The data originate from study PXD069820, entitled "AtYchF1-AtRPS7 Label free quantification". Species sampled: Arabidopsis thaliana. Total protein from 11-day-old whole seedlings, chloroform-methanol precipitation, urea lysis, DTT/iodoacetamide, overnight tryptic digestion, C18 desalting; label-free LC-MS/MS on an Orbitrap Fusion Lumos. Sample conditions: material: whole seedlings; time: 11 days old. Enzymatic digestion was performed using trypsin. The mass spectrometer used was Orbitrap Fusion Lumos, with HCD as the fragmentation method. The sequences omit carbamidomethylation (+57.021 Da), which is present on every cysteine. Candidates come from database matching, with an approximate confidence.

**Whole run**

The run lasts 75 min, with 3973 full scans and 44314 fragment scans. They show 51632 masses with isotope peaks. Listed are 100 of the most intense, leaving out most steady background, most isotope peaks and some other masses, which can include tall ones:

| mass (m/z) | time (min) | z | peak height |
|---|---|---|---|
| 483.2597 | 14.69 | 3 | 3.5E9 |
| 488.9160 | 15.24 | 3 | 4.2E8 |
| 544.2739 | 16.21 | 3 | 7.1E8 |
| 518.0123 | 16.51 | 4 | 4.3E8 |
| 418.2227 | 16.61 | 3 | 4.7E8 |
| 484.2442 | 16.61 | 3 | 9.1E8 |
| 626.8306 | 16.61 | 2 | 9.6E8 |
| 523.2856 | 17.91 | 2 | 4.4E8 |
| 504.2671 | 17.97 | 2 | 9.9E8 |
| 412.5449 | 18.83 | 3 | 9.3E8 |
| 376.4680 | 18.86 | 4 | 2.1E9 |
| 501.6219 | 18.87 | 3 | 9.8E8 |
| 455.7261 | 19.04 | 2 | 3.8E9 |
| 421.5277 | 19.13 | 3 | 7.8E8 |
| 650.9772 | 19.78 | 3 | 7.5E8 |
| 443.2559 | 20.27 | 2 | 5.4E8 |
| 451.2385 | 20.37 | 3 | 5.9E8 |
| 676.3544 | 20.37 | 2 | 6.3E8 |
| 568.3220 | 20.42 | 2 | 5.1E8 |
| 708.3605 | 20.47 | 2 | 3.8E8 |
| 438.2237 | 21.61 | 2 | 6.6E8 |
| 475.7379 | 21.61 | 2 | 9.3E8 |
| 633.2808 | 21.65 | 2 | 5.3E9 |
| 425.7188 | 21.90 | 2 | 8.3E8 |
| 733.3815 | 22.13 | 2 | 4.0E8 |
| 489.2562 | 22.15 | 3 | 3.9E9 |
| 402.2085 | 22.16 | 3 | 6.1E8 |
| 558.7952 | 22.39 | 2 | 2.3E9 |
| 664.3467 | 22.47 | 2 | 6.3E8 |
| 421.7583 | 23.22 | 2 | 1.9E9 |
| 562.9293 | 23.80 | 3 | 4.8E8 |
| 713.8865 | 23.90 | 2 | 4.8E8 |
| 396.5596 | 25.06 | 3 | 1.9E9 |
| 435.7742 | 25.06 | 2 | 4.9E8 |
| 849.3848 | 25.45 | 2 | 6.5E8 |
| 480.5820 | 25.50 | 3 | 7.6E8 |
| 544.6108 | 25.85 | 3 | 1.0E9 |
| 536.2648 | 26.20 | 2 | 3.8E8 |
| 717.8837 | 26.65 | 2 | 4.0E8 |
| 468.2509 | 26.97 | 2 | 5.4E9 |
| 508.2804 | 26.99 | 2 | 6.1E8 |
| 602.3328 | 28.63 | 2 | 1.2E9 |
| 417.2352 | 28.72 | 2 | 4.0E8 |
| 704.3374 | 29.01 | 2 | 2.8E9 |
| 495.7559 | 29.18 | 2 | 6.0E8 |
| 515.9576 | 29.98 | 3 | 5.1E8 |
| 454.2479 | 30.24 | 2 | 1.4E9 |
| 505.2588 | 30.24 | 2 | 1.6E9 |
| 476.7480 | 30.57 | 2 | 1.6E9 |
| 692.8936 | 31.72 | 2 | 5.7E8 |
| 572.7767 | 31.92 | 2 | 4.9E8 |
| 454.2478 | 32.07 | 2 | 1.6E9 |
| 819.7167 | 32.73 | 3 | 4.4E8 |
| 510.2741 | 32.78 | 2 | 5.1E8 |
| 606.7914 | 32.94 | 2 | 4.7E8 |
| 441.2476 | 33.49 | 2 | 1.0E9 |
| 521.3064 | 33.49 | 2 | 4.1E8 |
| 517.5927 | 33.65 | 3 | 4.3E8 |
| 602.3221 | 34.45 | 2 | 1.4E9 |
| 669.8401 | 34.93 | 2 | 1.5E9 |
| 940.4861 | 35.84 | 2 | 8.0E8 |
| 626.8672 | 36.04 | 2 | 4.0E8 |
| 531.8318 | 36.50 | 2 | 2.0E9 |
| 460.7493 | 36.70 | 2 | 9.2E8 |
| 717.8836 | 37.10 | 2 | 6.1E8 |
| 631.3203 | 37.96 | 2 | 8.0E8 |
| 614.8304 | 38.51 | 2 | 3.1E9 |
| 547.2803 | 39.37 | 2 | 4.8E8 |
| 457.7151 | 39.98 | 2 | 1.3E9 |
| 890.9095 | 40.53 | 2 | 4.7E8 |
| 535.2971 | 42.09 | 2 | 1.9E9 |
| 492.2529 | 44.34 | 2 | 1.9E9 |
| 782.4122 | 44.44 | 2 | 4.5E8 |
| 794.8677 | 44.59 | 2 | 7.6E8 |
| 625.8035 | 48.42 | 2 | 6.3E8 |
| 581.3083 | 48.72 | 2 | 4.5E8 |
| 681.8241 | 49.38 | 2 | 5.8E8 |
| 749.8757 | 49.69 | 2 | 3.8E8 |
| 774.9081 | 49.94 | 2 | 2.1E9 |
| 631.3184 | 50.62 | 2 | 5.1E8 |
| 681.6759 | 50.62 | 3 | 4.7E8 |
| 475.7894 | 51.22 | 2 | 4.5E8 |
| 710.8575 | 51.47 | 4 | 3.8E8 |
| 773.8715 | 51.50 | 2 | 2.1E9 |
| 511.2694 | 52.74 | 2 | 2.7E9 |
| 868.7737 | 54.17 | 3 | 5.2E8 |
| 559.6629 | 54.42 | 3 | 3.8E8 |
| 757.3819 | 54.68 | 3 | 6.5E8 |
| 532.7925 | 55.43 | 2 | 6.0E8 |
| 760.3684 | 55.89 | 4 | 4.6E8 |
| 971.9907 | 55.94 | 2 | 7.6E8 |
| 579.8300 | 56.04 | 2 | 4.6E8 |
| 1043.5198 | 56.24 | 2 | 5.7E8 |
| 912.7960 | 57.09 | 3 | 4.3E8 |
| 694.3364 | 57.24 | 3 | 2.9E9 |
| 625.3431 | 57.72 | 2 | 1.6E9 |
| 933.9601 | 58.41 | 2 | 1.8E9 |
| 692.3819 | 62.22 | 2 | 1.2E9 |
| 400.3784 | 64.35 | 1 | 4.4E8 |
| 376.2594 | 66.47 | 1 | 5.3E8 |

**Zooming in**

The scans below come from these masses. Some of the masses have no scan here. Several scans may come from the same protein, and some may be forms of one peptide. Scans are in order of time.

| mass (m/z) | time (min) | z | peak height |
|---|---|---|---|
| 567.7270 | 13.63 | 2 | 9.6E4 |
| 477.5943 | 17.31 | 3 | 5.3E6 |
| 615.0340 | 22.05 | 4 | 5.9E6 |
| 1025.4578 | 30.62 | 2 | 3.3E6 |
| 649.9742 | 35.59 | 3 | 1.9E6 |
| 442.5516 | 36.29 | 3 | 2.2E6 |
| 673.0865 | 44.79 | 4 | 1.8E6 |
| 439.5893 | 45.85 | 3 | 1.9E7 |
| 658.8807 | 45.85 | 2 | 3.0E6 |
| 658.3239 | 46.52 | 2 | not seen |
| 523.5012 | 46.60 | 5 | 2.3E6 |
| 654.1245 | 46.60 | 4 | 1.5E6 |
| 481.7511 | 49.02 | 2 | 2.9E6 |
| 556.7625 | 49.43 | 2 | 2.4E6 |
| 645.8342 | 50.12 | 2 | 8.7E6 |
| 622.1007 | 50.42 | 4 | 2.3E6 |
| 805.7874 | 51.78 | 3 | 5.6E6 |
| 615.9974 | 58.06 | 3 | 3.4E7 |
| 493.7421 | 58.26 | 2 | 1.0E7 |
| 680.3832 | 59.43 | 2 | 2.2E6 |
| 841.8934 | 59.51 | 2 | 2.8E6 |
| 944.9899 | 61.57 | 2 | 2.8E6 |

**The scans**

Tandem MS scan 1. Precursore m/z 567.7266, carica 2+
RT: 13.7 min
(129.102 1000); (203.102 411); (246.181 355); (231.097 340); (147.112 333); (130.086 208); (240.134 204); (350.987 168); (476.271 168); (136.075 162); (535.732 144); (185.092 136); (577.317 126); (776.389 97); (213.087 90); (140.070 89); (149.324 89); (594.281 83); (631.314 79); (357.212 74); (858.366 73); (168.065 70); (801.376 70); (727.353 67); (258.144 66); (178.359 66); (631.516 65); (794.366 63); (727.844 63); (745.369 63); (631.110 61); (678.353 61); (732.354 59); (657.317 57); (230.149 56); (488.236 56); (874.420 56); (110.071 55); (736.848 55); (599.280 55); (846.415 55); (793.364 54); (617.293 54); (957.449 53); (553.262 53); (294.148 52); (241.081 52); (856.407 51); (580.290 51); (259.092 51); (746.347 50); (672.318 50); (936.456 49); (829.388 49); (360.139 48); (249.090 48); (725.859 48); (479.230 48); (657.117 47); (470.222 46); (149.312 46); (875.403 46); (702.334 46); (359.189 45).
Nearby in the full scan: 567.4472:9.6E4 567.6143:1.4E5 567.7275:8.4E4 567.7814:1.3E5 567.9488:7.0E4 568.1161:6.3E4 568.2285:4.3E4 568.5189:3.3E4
Assignment: M(ox)EDYNTAM(ox)K
Confidence: strong
Explained peaks: 129.10 y1-H2O, 130.09 y1-NH3, 136.08 Y immonium, 147.11 y1, 213.09 b2-CH4SO, 230.15 y2-CH4SO, 249.09 a2, 294.15 y2, 794.37 y7-CH4SO, 858.37 y7

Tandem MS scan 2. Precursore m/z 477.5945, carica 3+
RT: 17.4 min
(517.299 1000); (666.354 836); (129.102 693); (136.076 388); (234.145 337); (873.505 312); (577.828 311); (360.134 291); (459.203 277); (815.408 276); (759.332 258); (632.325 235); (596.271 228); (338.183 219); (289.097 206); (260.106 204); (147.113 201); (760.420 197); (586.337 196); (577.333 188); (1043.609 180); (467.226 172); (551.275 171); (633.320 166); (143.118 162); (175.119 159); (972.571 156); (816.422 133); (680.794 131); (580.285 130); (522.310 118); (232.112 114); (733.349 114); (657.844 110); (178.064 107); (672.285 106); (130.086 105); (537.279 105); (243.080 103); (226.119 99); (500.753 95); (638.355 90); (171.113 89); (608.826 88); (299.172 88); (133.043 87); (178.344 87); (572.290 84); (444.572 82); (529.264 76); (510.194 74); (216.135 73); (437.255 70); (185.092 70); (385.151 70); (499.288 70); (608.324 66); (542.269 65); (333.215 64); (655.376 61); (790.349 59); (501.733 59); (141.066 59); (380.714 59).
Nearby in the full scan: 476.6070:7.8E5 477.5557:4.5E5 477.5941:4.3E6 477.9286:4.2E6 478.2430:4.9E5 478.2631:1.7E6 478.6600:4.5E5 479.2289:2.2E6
Assignment: VCQAVLKDPSVSK
Confidence: very strong
Explained peaks: 129.10 y1-H2O, 130.09 y1-NH3, 133.04 C(cam) immonium, 143.12 internal AV-CO, 147.11 y1, 171.11 internal AV, 185.09 internal PS, 216.14 y2-H2O, 232.11 a2, 234.15 y2, 260.11 b2, 289.10 internal CQ, 299.17 internal QAV, 333.22 y3, 360.13 internal CQA, 380.71 y7(2+), 437.26 y8(2+), 444.57 y12(3+), 459.20 b4, 499.29 y5-H2O, 517.30 y5, 522.31 y10(2+), 577.33 y11-H2O(2+), 577.83 y11-NH3(2+), 586.34 y11(2+), 632.33 y6, 657.84 y12-NH3(2+), 666.35 y12(2+), 760.42 y7, 873.51 y8, 972.57 y9, 1043.61 y10

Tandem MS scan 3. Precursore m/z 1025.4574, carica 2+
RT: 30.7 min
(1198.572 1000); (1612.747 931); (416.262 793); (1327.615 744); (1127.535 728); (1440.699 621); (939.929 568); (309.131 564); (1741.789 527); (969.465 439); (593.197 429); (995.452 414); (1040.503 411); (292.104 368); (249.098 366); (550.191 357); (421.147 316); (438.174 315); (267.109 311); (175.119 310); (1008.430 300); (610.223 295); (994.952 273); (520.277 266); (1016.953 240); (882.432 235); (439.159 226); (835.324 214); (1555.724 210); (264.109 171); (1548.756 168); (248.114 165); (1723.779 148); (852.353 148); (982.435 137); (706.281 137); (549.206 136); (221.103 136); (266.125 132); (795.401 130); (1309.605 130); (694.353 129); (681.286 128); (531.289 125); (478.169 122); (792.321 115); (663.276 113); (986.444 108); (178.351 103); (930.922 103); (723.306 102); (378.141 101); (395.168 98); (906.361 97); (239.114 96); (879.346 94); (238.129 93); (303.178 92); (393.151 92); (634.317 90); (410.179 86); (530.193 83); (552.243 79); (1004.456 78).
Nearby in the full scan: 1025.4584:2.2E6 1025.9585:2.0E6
Assignment: (carb)-QHEGDLEASASSTYDLQR
Confidence: weak
Explained peaks: 175.12 y1, 239.11 internal HE-CO, 249.10 internal HE-H2O, 267.11 internal HE, 292.10 b2-NH3, 303.18 y2, 309.13 b2, 410.18 a3, 416.26 y3, 421.15 b3-NH3, 438.17 b3, 439.16 internal HEGD, 478.17 b4-NH3, 531.29 y4, 593.20 b5-NH3, 610.22 b5, 694.35 y5, 706.28 b6-NH3, 723.31 b6, 795.40 y6, 835.32 b7-NH3, 852.35 b7, 882.43 y7, 906.36 b8-NH3, 930.92 y17-H2O(2+), 939.93 y17(2+), 969.47 y8, 1016.95 precursor-NH3(2+), 1040.50 y9, 1127.54 y10, 1198.57 y11, 1309.61 y12-H2O, 1327.62 y12, 1440.70 y13, 1555.72 y14, 1612.75 y15, 1723.78 y16-H2O, 1741.79 y16

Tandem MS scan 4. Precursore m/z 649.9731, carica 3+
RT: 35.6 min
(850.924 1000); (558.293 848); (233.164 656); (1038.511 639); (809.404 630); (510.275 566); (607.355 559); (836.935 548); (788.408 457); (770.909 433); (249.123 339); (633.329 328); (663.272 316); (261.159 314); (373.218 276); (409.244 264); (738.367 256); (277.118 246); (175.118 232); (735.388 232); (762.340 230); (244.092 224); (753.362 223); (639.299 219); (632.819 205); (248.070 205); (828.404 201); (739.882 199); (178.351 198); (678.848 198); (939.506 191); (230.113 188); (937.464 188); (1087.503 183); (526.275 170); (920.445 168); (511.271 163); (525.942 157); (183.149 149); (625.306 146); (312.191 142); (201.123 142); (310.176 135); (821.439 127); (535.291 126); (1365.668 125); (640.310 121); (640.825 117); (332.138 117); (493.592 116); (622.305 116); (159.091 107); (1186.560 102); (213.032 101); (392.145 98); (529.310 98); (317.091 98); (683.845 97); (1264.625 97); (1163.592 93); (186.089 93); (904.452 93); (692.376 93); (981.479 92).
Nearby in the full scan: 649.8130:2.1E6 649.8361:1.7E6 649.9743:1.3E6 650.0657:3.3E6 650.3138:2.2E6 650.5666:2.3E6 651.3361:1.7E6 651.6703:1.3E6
Assignment: SCCALIRPIDVPCACR
Confidence: very strong
Explained peaks: 175.12 y1, 248.07 b2, 332.14 y5(2+), 622.31 y10(2+), 663.27 y5, 678.85 y11(2+), 735.39 y12(2+), 762.34 y6, 770.91 y13(2+), 850.92 y14(2+), 1087.50 y9, 1186.56 b10, 1365.67 b12-NH3
Looks chimeric with: FLTQAVEEAYK, 2+, precursor 649.84. Ions: 261.16 b2, 310.18 y2, 639.30 y5, 738.37 y6, 809.40 y7, 937.46 y8, 1038.51 y9

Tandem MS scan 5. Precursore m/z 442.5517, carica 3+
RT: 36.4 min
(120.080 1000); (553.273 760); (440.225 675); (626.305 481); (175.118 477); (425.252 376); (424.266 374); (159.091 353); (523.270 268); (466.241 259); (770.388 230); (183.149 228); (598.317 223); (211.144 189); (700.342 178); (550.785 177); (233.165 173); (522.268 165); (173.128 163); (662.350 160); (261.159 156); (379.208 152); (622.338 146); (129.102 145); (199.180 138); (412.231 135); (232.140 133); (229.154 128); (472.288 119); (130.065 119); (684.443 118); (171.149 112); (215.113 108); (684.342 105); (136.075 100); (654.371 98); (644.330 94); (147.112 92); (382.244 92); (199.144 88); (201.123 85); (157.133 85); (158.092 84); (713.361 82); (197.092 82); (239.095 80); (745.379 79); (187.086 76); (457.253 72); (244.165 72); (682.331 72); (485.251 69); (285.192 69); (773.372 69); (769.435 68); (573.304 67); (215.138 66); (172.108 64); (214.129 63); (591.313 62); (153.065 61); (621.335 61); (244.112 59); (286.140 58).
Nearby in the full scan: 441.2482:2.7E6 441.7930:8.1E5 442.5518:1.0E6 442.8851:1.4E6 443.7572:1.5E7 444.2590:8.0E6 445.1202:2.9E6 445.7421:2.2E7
Assignment: RGPEWFSSFGR
Confidence: very strong
Explained peaks: 120.08 F immonium, 158.09 y1-NH3, 159.09 W immonium, 175.12 y1, 214.13 b2, 215.11 y2-NH3, 232.14 y2, 379.21 y3, 412.23 a4, 440.23 b4, 466.24 y4, 553.27 y5, 626.31 b5, 682.33 y6-H2O, 700.34 y6, 745.38 a6, 773.37 b6

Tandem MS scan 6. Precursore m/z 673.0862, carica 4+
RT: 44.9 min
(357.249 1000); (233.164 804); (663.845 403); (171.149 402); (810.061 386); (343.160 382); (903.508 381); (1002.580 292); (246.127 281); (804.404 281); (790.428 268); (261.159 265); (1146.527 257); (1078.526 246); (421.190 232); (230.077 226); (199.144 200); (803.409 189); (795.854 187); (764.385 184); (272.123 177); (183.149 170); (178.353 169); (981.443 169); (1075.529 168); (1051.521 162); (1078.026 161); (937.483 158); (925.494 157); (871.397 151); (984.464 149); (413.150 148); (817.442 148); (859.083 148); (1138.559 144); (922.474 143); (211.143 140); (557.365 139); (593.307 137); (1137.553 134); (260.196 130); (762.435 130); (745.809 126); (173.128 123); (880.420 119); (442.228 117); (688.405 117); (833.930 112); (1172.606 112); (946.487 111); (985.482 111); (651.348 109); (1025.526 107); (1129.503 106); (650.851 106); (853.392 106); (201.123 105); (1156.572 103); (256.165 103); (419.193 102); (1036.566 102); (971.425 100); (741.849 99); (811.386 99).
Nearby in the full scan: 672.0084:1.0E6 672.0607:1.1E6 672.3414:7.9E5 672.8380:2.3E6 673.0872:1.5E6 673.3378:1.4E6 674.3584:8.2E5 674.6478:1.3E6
Assignment: LFCISGHVNKPCTVEEEMSIPLK selected as M+1
Confidence: very strong
Explained peaks: 233.16 a2, 260.20 y2, 261.16 b2, 357.25 y3, 421.19 b3, 557.37 y5, 688.41 y6, 810.06 y21(3+), 817.44 y7, 859.08 y22(3+), 937.48 y16(2+), 946.49 y8, 1075.53 y9, 1078.03 y19(2+), 1078.53 y19(2+) iso1

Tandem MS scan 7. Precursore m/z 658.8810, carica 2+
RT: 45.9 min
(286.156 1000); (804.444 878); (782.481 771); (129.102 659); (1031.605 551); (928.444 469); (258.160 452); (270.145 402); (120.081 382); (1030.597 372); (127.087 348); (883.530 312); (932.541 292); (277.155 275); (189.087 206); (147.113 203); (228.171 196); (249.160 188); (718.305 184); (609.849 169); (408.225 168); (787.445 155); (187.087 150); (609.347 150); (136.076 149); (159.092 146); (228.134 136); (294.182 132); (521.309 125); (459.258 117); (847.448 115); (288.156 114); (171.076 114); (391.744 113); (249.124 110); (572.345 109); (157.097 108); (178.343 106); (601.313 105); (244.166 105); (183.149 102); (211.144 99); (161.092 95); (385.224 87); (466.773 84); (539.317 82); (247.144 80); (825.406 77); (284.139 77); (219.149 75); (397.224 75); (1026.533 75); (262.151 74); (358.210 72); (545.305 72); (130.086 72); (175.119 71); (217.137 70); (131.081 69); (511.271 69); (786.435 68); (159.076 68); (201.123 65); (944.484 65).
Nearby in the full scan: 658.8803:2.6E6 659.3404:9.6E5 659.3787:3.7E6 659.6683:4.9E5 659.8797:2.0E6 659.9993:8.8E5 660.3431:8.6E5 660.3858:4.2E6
Assignment: VWVKPWLNFK
Confidence: very strong
Explained peaks: 120.08 F immonium, 129.10 y1-H2O, 130.09 y1-NH3, 147.11 y1, 159.09 W immonium, 258.16 a2, 277.16 y2-NH3, 286.16 b2, 294.18 y2, 385.22 b3, 397.22 internal PWL, 408.23 y3, 466.77 y7(2+), 511.27 internal PWLN, 521.31 y4, 609.35 y9(2+), 609.85 y9(2+) iso1, 804.44 y6, 932.54 y7, 1031.61 y8

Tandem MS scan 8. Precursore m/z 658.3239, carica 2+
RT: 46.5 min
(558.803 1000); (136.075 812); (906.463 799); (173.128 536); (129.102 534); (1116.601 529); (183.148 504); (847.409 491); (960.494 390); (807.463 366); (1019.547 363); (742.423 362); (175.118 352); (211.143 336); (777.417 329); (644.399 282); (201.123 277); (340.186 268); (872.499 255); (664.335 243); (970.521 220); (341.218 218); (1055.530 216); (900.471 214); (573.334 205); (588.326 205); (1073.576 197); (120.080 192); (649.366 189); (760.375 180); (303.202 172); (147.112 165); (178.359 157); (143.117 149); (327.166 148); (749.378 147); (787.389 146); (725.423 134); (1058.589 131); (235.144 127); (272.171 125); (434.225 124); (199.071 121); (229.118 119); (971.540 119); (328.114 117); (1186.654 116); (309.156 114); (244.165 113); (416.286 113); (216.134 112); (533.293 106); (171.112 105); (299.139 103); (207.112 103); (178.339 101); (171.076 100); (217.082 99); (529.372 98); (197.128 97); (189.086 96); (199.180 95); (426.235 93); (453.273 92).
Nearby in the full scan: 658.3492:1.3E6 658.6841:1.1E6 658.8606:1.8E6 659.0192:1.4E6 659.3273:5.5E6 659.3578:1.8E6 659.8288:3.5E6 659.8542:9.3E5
Assignment: ESEYYDILGVK
Confidence: very strong
Explained peaks: 129.10 y1-H2O, 136.08 Y immonium, 147.11 y1, 189.09 a2, 199.07 b2-H2O, 217.08 b2, 303.20 y3, 328.11 b3-H2O, 416.29 y4, 529.37 y5, 644.40 y6, 807.46 y7, 970.52 y8
Looks chimeric with: SKDIEDVLILSGDHLYR, 3+, precursor 658.35. Ions: 175.12 y1, 216.13 b2, 588.33 y4, 760.38 y6, 847.41 y7, 900.47 b8, 960.49 y8, 1073.58 y9, 1186.65 y10

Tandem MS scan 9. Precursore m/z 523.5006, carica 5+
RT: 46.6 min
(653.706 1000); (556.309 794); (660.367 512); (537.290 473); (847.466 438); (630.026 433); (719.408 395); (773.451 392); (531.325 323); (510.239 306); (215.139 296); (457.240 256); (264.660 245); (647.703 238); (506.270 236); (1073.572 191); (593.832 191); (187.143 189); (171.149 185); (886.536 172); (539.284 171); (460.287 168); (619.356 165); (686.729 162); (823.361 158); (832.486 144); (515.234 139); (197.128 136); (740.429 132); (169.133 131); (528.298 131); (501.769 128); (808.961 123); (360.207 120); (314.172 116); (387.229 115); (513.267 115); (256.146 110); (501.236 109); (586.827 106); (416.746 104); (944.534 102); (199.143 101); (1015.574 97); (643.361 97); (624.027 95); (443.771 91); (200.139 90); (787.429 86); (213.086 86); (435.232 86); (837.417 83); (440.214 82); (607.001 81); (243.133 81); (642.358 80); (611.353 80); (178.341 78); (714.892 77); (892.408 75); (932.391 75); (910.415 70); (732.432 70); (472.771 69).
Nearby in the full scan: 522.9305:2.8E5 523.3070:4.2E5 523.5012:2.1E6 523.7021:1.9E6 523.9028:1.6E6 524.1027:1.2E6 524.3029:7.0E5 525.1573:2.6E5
Assignment: AKEQVVAGTLHHLTLEILEAGQKK
Confidence: very strong
Explained peaks: 171.15 internal VV-CO, 187.14 internal TL-CO, 197.13 internal TL-H2O, 199.14 internal VV, 200.14 b2, 215.14 internal TL, 243.13 internal LE, 314.17 internal LEA, 387.23 y7(2+), 440.21 b4-NH3, 443.77 y8(2+), 457.24 b4, 460.29 y4, 531.33 y5, 539.28 b5-NH3, 556.31 b5, 630.03 y17(3+), 642.36 y6-H2O, 653.71 y18(3+), 660.37 y6, 686.73 y19(3+), 740.43 y13(2+), 773.45 y7, 808.96 y14(2+), 886.54 y8, 944.53 y17(2+), 1015.57 y9

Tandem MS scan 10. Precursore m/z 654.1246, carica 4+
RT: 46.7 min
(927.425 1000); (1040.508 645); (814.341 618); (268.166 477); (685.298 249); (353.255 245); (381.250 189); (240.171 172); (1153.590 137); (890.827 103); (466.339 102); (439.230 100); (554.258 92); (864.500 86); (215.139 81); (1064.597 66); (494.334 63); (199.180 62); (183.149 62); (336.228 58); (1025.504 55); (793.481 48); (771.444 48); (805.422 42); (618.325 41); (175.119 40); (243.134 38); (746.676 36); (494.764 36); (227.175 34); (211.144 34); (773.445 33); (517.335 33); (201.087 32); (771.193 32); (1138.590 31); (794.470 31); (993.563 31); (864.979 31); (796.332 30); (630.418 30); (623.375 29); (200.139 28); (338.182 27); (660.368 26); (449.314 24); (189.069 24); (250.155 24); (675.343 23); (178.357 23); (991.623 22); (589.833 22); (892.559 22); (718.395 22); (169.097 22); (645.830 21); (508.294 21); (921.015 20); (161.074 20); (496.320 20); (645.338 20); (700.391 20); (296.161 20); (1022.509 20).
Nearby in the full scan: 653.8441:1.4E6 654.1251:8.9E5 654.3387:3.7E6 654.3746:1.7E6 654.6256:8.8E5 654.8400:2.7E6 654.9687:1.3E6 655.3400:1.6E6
The same neutral mass as scan 9, in a different charge state and at about the same time. Recurring here: scan 9's b2, y6 and y7.
Assignment: AKEQVVAGTLHHLTLEILEAGQKK
Confidence: weak
Explained peaks: 200.14 b2, 439.23 b4-H2O, 508.29 y9(2+), 660.37 y6, 773.45 y7, 921.02 b17(2+)
Looks chimeric with: GPIILEMDTYR, 2+, precursor 654.34. Ions: 175.12 y1, 268.17 b3, 338.18 y2, 381.25 b4, 494.33 b5, 554.26 y4, 623.38 b6, 685.30 y5, 814.34 y6, 927.43 y7, 1040.51 y8, 1153.59 y9

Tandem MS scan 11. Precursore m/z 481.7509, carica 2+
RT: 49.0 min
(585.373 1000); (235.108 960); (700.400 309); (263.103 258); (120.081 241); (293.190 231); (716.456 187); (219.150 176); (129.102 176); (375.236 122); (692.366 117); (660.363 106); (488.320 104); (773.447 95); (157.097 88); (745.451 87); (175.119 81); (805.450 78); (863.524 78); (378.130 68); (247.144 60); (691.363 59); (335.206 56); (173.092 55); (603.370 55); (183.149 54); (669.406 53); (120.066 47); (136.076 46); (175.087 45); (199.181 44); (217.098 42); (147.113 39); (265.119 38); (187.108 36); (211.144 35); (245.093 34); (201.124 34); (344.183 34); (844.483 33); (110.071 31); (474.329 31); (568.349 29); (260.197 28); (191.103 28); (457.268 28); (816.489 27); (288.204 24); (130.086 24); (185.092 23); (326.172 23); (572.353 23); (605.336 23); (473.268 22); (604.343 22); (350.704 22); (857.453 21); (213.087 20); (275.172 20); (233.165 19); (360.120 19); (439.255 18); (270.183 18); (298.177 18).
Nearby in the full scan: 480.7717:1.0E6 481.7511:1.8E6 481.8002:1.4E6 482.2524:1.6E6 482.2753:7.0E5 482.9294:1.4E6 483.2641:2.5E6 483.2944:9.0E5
Assignment: DFDPLSLR
Confidence: very strong
Explained peaks: 120.08 F immonium, 175.12 y1, 183.15 internal PL-CO, 185.09 internal DP-CO, 201.12 internal LS, 211.14 internal PL, 213.09 internal DP, 235.11 a2, 245.09 b2-H2O, 263.10 b2, 288.20 y2, 293.19 y5(2+), 298.18 internal PLS, 326.17 internal DPL, 350.70 y6(2+), 360.12 b3-H2O, 375.24 y3, 378.13 b3, 488.32 y4, 568.35 y5-NH3, 585.37 y5, 700.40 y6

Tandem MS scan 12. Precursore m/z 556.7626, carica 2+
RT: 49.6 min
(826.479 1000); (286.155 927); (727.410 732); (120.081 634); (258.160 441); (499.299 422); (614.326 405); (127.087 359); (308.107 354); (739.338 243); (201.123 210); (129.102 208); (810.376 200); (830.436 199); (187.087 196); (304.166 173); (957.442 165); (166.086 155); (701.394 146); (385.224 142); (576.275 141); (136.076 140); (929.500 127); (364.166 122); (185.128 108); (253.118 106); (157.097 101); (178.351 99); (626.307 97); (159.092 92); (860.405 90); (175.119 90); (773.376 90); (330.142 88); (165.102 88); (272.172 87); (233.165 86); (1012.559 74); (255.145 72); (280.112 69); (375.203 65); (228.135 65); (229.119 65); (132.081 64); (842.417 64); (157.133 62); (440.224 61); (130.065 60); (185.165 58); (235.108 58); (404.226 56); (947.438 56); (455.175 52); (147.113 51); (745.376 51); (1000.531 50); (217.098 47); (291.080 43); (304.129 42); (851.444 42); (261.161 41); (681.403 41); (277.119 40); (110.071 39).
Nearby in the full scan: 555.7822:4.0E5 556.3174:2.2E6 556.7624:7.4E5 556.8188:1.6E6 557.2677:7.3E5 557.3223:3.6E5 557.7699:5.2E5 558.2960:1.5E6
Compared with scan 5, this peptide measures about 213.12 Da lighter. Shared peaks include scan 5's b4, b5 and b6. Shifted by that mass: scan 5's y3 to 166.09 (y1 here), y4 to 253.12 (y2 here).
Assignment: RGPEWFSSF
Confidence: moderate
Explained peaks: 120.08 F immonium, 159.09 W immonium, 166.09 y1, 235.11 y2-H2O, 253.12 y2, 440.22 b4, 626.31 b5, 745.38 a6, 773.38 b6, 860.41 b7, 947.44 b8

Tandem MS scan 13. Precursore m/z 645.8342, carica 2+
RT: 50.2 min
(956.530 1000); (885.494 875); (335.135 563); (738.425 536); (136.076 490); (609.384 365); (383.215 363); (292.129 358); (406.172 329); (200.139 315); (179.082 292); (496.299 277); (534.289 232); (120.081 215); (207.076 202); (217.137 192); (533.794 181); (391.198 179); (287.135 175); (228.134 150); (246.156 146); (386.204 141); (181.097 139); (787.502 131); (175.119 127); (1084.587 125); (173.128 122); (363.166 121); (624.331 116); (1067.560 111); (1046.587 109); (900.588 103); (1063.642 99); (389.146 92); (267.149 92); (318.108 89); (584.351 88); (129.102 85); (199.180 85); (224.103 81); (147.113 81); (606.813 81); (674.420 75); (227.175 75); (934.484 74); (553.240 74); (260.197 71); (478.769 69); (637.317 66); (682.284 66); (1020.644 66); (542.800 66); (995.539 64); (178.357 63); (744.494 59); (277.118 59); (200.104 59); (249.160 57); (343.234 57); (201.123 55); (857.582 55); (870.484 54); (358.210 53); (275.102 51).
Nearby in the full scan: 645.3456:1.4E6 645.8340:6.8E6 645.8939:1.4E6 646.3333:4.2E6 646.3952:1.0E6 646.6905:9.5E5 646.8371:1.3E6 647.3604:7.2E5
Assignment: FEEIFNKHAR
Confidence: weak
Explained peaks: 120.08 F immonium, 175.12 y1, 246.16 y2, 277.12 b2, 383.22 y3, 637.32 precursor-NH3(2+)

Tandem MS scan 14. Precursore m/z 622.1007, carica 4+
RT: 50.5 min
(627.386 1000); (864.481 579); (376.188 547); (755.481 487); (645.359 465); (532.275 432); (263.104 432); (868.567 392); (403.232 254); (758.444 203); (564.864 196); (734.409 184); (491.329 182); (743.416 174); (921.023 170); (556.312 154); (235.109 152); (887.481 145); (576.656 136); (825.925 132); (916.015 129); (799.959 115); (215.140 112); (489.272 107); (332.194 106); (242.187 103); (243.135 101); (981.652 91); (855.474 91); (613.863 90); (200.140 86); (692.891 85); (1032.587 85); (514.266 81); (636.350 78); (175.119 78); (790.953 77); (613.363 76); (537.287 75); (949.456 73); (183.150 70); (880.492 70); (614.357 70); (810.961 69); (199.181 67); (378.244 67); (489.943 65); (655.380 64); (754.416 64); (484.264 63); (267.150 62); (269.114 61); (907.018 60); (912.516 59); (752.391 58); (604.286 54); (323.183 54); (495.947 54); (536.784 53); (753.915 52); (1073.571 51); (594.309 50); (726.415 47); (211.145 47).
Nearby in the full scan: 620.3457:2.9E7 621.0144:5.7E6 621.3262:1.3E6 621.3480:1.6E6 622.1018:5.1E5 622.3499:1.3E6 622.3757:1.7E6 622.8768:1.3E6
Compared with scan 9, this peptide measures about 128.09 Da lighter. Recurring here: that scan's b2 and b5. Shifted by that mass, divided by the ion's charge: that scan's y4 to 332.19 (y3 here), y5 to 403.23 (y4 here), y6 to 532.28 (y5 here), y7 to 645.36 (y6 here), y7(2+) to 323.18 (y6(2+) here).
Assignment: AKEQVVAGTLHHLTLEILEAGQK
Confidence: very strong
Explained peaks: 200.14 b2, 215.14 internal TL, 243.14 internal LE, 323.18 y6(2+), 332.19 y3, 403.23 y4, 495.95 b14(3+), 514.27 y5-H2O, 532.28 y5, 556.31 b5, 576.66 b16(3+), 614.36 b17(3+), 636.35 b12(2+), 645.36 y6, 655.38 b6, 692.89 b13(2+), 726.42 b7, 734.41 b14-H2O(2+), 743.42 b14(2+), 758.44 y7, 790.95 b15-H2O(2+), 799.96 b15(2+), 855.47 b16-H2O(2+), 864.48 b16(2+), 880.49 y16(2+), 887.48 y8, 912.52 b17-NH3(2+), 916.02 y17(2+), 921.02 b17(2+)
Looks chimeric with: DFLLKPELLR, 2+, precursor 622.38. Ions: 175.12 y1, 263.10 b2, 376.19 b3, 489.27 b4, 627.39 y5, 755.48 y6, 868.57 y7, 981.65 y8

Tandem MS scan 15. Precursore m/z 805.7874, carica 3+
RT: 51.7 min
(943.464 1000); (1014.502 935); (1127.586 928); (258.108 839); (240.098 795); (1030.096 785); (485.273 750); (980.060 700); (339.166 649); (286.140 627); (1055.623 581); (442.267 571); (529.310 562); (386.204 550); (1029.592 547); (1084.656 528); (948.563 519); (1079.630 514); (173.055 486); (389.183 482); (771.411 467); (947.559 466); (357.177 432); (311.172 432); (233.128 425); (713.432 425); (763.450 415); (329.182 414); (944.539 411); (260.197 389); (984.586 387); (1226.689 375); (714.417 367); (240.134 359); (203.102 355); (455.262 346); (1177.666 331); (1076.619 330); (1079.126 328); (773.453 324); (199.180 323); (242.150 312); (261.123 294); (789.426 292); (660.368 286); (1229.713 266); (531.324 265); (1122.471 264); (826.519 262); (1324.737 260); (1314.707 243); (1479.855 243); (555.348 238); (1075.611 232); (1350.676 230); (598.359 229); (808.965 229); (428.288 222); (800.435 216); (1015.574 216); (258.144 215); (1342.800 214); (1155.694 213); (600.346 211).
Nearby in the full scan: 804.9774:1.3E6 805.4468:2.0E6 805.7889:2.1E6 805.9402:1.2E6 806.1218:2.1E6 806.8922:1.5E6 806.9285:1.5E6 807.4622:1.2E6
Assignment: EQVVAGTLHHLTLEILEAGQKK selected as M+1
Confidence: very strong
Explained peaks: 240.10 b2-H2O, 258.11 b2, 329.18 a3, 339.17 b3-H2O, 357.18 b3, 531.32 y5, 660.37 y6, 773.45 y7, 808.97 y14(2+), 944.54 y17(2+), 980.06 y18(2+), 1015.57 y9, 1029.59 y19(2+), 1030.10 y19(2+) iso1, 1079.13 y20(2+), 1079.63 y20(2+) iso1, 1229.71 y11, 1342.80 y12, 1479.86 y13

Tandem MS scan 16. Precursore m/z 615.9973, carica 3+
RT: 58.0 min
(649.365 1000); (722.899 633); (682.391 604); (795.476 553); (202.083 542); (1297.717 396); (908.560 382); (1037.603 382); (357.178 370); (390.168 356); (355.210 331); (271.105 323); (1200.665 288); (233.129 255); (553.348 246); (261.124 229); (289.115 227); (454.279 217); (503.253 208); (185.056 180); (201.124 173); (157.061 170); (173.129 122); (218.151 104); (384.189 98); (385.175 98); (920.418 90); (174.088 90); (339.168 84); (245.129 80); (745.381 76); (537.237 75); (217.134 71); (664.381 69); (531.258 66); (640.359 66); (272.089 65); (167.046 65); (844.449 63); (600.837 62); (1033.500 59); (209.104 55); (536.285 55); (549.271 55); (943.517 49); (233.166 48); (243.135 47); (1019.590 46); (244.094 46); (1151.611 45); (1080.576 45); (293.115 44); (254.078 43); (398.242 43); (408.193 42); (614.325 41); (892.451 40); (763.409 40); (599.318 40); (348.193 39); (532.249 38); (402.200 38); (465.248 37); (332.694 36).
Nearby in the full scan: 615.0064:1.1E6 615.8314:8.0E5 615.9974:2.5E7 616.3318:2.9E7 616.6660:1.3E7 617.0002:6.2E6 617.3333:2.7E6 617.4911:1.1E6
Assignment: SNSLFPYELLEVVHAK
Confidence: very strong
Explained peaks: 174.09 a2, 185.06 b2-NH3, 201.12 y2-NH3, 202.08 b2, 209.10 internal HA, 217.13 internal FP-CO, 218.15 y2, 233.13 internal PY-CO, 243.14 internal EL, 245.13 internal FP, 261.12 internal PY, 271.11 b3-H2O, 272.09 b3-NH3, 289.12 b3, 293.12 internal YE, 332.69 y6-H2O(2+), 348.19 internal SLF, 355.21 y3, 384.19 b4-H2O, 385.18 b4-NH3, 390.17 internal PYE, 398.24 y7(2+), 402.20 b4, 408.19 internal FPY, 454.28 y4, 465.25 internal EVVH, 503.25 internal PYEL, 531.26 b5-H2O, 537.24 internal FPYE, 549.27 b5, 553.35 y5, 600.84 y10(2+), 640.36 y11-H2O(2+), 649.37 y11(2+), 664.38 y6-H2O, 682.39 y6, 722.90 y12(2+), 745.38 internal PYELLE, 795.48 y7, 908.56 y8, 920.42 b8-H2O, 1019.59 y9-H2O, 1033.50 b9-H2O, 1037.60 y9, 1200.67 y10, 1297.72 y11

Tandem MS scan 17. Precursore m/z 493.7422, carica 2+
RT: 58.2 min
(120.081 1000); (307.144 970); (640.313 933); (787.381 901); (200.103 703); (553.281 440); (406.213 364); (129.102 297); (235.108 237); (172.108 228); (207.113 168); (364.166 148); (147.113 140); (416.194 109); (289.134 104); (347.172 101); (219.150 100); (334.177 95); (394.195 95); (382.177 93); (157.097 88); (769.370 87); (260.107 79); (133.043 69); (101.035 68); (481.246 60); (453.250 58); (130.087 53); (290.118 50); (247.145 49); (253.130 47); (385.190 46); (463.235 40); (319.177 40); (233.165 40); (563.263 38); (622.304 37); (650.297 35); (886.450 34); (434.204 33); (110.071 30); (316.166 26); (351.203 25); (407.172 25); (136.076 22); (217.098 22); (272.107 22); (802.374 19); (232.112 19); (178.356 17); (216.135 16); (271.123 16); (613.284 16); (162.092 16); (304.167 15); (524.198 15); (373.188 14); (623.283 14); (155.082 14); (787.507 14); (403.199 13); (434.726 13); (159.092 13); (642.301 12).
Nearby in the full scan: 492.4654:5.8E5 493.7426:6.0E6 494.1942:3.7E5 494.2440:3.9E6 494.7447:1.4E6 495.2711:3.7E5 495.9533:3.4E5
Assignment: (carb)-GVFSFVCK
Confidence: strong
Explained peaks: 101.04 b1, 120.08 F immonium, 129.10 y1-H2O, 130.09 y1-NH3, 133.04 C(cam) immonium, 147.11 y1, 172.11 a2, 200.10 b2, 207.11 internal FS-CO, 217.10 internal FS-H2O, 219.15 internal VF-CO, 232.11 internal VC-CO, 235.11 internal FS, 247.15 internal VF, 260.11 internal VC, 289.13 y2-H2O, 290.12 y2-NH3, 307.14 y2, 316.17 internal VFS-H2O, 319.18 a3, 334.18 internal VFS, 347.17 b3, 364.17 internal FSF-H2O, 382.18 internal FSF, 385.19 y6-H2O(2+), 394.20 y6(2+), 406.21 y3, 407.17 internal FVC, 416.19 b4-H2O, 434.20 b4, 434.73 y7-H2O(2+), 481.25 internal VFSF, 553.28 y4, 563.26 b5-H2O, 622.30 y5-H2O, 623.28 y5-NH3, 640.31 y5, 769.37 y6-H2O, 787.38 y6, 886.45 y7

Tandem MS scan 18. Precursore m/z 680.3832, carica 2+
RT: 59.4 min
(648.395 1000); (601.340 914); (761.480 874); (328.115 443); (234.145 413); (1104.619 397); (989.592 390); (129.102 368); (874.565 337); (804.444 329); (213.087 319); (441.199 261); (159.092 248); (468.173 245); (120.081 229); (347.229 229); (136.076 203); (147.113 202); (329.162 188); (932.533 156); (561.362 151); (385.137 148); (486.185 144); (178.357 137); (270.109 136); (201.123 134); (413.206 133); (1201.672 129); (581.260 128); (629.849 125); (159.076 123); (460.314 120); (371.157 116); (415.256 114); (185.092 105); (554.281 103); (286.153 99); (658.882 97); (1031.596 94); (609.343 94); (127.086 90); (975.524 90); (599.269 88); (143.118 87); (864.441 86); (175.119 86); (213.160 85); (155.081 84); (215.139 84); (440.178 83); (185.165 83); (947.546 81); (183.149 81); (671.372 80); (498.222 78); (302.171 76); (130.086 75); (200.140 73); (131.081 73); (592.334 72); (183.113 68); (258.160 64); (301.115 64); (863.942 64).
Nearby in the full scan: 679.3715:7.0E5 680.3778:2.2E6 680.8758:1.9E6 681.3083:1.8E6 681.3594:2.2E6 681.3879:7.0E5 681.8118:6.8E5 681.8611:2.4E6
Assignment: (carb)-VWVKPWLNFK
Confidence: very weak
Explained peaks: 120.08 F immonium, 129.10 y1-H2O, 130.09 y1-NH3, 147.11 y1, 159.09 W immonium, 329.16 b2, 609.34 y9(2+), 671.37 precursor-H2O(2+), 804.44 y6, 932.53 y7, 1031.60 y8

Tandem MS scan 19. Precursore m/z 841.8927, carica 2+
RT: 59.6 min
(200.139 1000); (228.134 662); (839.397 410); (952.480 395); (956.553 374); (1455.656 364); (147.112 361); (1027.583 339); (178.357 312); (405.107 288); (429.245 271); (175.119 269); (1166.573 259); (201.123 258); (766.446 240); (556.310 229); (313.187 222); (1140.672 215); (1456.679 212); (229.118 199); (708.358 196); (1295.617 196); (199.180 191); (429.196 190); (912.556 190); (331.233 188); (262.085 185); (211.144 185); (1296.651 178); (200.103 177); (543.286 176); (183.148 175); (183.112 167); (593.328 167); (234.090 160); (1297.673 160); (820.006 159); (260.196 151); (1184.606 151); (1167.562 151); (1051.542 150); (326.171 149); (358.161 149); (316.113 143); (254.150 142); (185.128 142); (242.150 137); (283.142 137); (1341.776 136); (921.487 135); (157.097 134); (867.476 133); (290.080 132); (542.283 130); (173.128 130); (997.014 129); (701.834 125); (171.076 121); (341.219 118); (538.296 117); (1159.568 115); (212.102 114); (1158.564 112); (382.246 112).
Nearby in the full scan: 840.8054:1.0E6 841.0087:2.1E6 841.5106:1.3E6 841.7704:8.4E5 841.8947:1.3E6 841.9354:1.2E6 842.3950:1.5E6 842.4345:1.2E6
Assignment: NICEDVLMDFDALK
Confidence: very strong
Explained peaks: 147.11 y1, 200.14 a2, 228.13 b2, 260.20 y2, 331.23 y3, 405.11 internal CED, 593.33 y5, 708.36 y6, 839.40 y7, 952.48 y8, 1051.54 y9, 1166.57 y10, 1295.62 y11, 1455.66 y12

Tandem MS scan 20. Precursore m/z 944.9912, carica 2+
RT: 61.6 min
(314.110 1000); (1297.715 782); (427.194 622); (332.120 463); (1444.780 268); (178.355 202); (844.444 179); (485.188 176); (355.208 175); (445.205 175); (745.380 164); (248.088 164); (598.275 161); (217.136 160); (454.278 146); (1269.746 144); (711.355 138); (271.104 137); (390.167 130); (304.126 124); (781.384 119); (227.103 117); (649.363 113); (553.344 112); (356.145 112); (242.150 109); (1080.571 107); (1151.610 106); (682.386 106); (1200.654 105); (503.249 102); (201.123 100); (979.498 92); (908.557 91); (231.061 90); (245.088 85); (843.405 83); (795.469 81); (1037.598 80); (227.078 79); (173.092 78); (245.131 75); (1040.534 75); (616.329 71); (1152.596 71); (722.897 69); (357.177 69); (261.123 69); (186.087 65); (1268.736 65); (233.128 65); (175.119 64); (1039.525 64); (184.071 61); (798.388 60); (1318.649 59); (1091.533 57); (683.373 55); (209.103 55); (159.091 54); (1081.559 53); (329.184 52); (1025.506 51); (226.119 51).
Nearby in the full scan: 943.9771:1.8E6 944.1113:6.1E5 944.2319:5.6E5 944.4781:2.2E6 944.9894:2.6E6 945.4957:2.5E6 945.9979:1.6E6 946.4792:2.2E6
Against scan 16, the neutral mass is about 43.00 Da heavier. Recurring here: that scan's y6, y7, y8, y9, y10, y11, y11(2+) and y12(2+). Shifted by that mass: scan 16's b2 to 245.09, b3 to 332.12, b4 to 445.21.
Assignment: (carb)-SNSLFPYELLEVVHAK
Confidence: strong
Explained peaks: 201.12 y2-NH3, 209.10 internal HA, 227.08 b2-H2O, 233.13 internal PY-CO, 245.09 b2, 245.13 internal FP, 261.12 internal PY, 304.13 a3, 314.11 b3-H2O, 332.12 b3, 355.21 y3, 390.17 internal PYE, 427.19 b4-H2O, 445.21 b4, 454.28 y4, 503.25 internal PYEL, 553.34 y5, 649.36 y11(2+), 682.39 y6, 722.90 y12(2+), 745.38 internal PYELLE, 795.47 y7, 908.56 y8, 1037.60 y9, 1200.65 y10, 1297.72 y11, 1444.78 y12

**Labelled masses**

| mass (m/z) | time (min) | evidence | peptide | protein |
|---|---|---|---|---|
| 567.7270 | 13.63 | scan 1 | M(ox)EDYNTAM(ox)K | LSF2 |
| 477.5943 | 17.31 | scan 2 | VCQAVLKDPSVSK | hypothetical protein (A0A384LIF6) |
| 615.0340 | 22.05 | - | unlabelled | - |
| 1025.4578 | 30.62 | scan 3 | (carb)-QHEGDLEASASSTYDLQR (uncertain) | RPP3B, if the peptide is right |
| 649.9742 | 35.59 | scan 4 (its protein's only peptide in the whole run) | SCCALIRPIDVPCACR | At4g33550 (Q6NLG8) (rests on one peptide) |
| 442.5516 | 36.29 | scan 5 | RGPEWFSSFGR | At5g08530 |
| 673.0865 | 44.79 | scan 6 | LFCISGHVNKPCTVEEEMSIPLK selected as M+1 | At5g08530 |
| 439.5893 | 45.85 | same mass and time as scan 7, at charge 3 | VWVKPWLNFK | CYS6 |
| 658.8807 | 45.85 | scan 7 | VWVKPWLNFK | CYS6 |
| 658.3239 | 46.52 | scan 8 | ESEYYDILGVK | hypothetical protein (A0A384LIF6) |
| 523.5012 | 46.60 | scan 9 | AKEQVVAGTLHHLTLEILEAGQKK | CYS6 |
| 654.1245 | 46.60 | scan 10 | AKEQVVAGTLHHLTLEILEAGQKK (uncertain) | CYS6, if the peptide is right |
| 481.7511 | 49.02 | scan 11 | DFDPLSLR | LSF2 |
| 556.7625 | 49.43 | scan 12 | RGPEWFSSF (uncertain) | At5g08530, if the peptide is right |
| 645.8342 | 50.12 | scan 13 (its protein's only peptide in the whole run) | FEEIFNKHAR (uncertain) | PXG7 (or a close relative), if the peptide is right (rests on one peptide) |
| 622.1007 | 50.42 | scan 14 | AKEQVVAGTLHHLTLEILEAGQK | CYS6 |
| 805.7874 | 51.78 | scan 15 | EQVVAGTLHHLTLEILEAGQKK selected as M+1 | CYS6 |
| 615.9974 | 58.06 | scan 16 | SNSLFPYELLEVVHAK | CYS6 |
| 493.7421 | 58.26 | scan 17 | (carb)-GVFSFVCK | RPP3B |
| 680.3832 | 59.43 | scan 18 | (carb)-VWVKPWLNFK (only a guess) | CYS6, if the peptide is right |
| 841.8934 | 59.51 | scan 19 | NICEDVLMDFDALK | At5g08530 |
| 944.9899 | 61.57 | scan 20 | (carb)-SNSLFPYELLEVVHAK | CYS6 |

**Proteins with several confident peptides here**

- Scans 1 and 11: 2 peptides of Phosphoglucan phosphatase LSF2, chloroplastic (LSF2, Q9SRK5). These scans cover residues 68-76 and 161-168 of its 282 residues.
- Scans 2 and 8: 2 peptides of hypothetical protein (At4g39150, A0A384LIF6). These scans cover residues 4-14 and 283-295 of its 345 residues.
- Scans 5, 6 and 19: 3 peptides of NADH dehydrogenase [ubiquinone] flavoprotein 1, mitochondrial (At5g08530, Q9FNN5). These scans cover residues 280-290, 298-320 and 353-366 of its 486 residues. Scan 12 may belong here too.
- Scans 7, 9, 14, 15, 16 and 20: 5 peptides of Cysteine proteinase inhibitor 6 (CYS6, Q8H0X6). These scans cover residues 79-102, 108-117 and 172-187 of its 234 residues. Scans 10 and 18 may belong here too.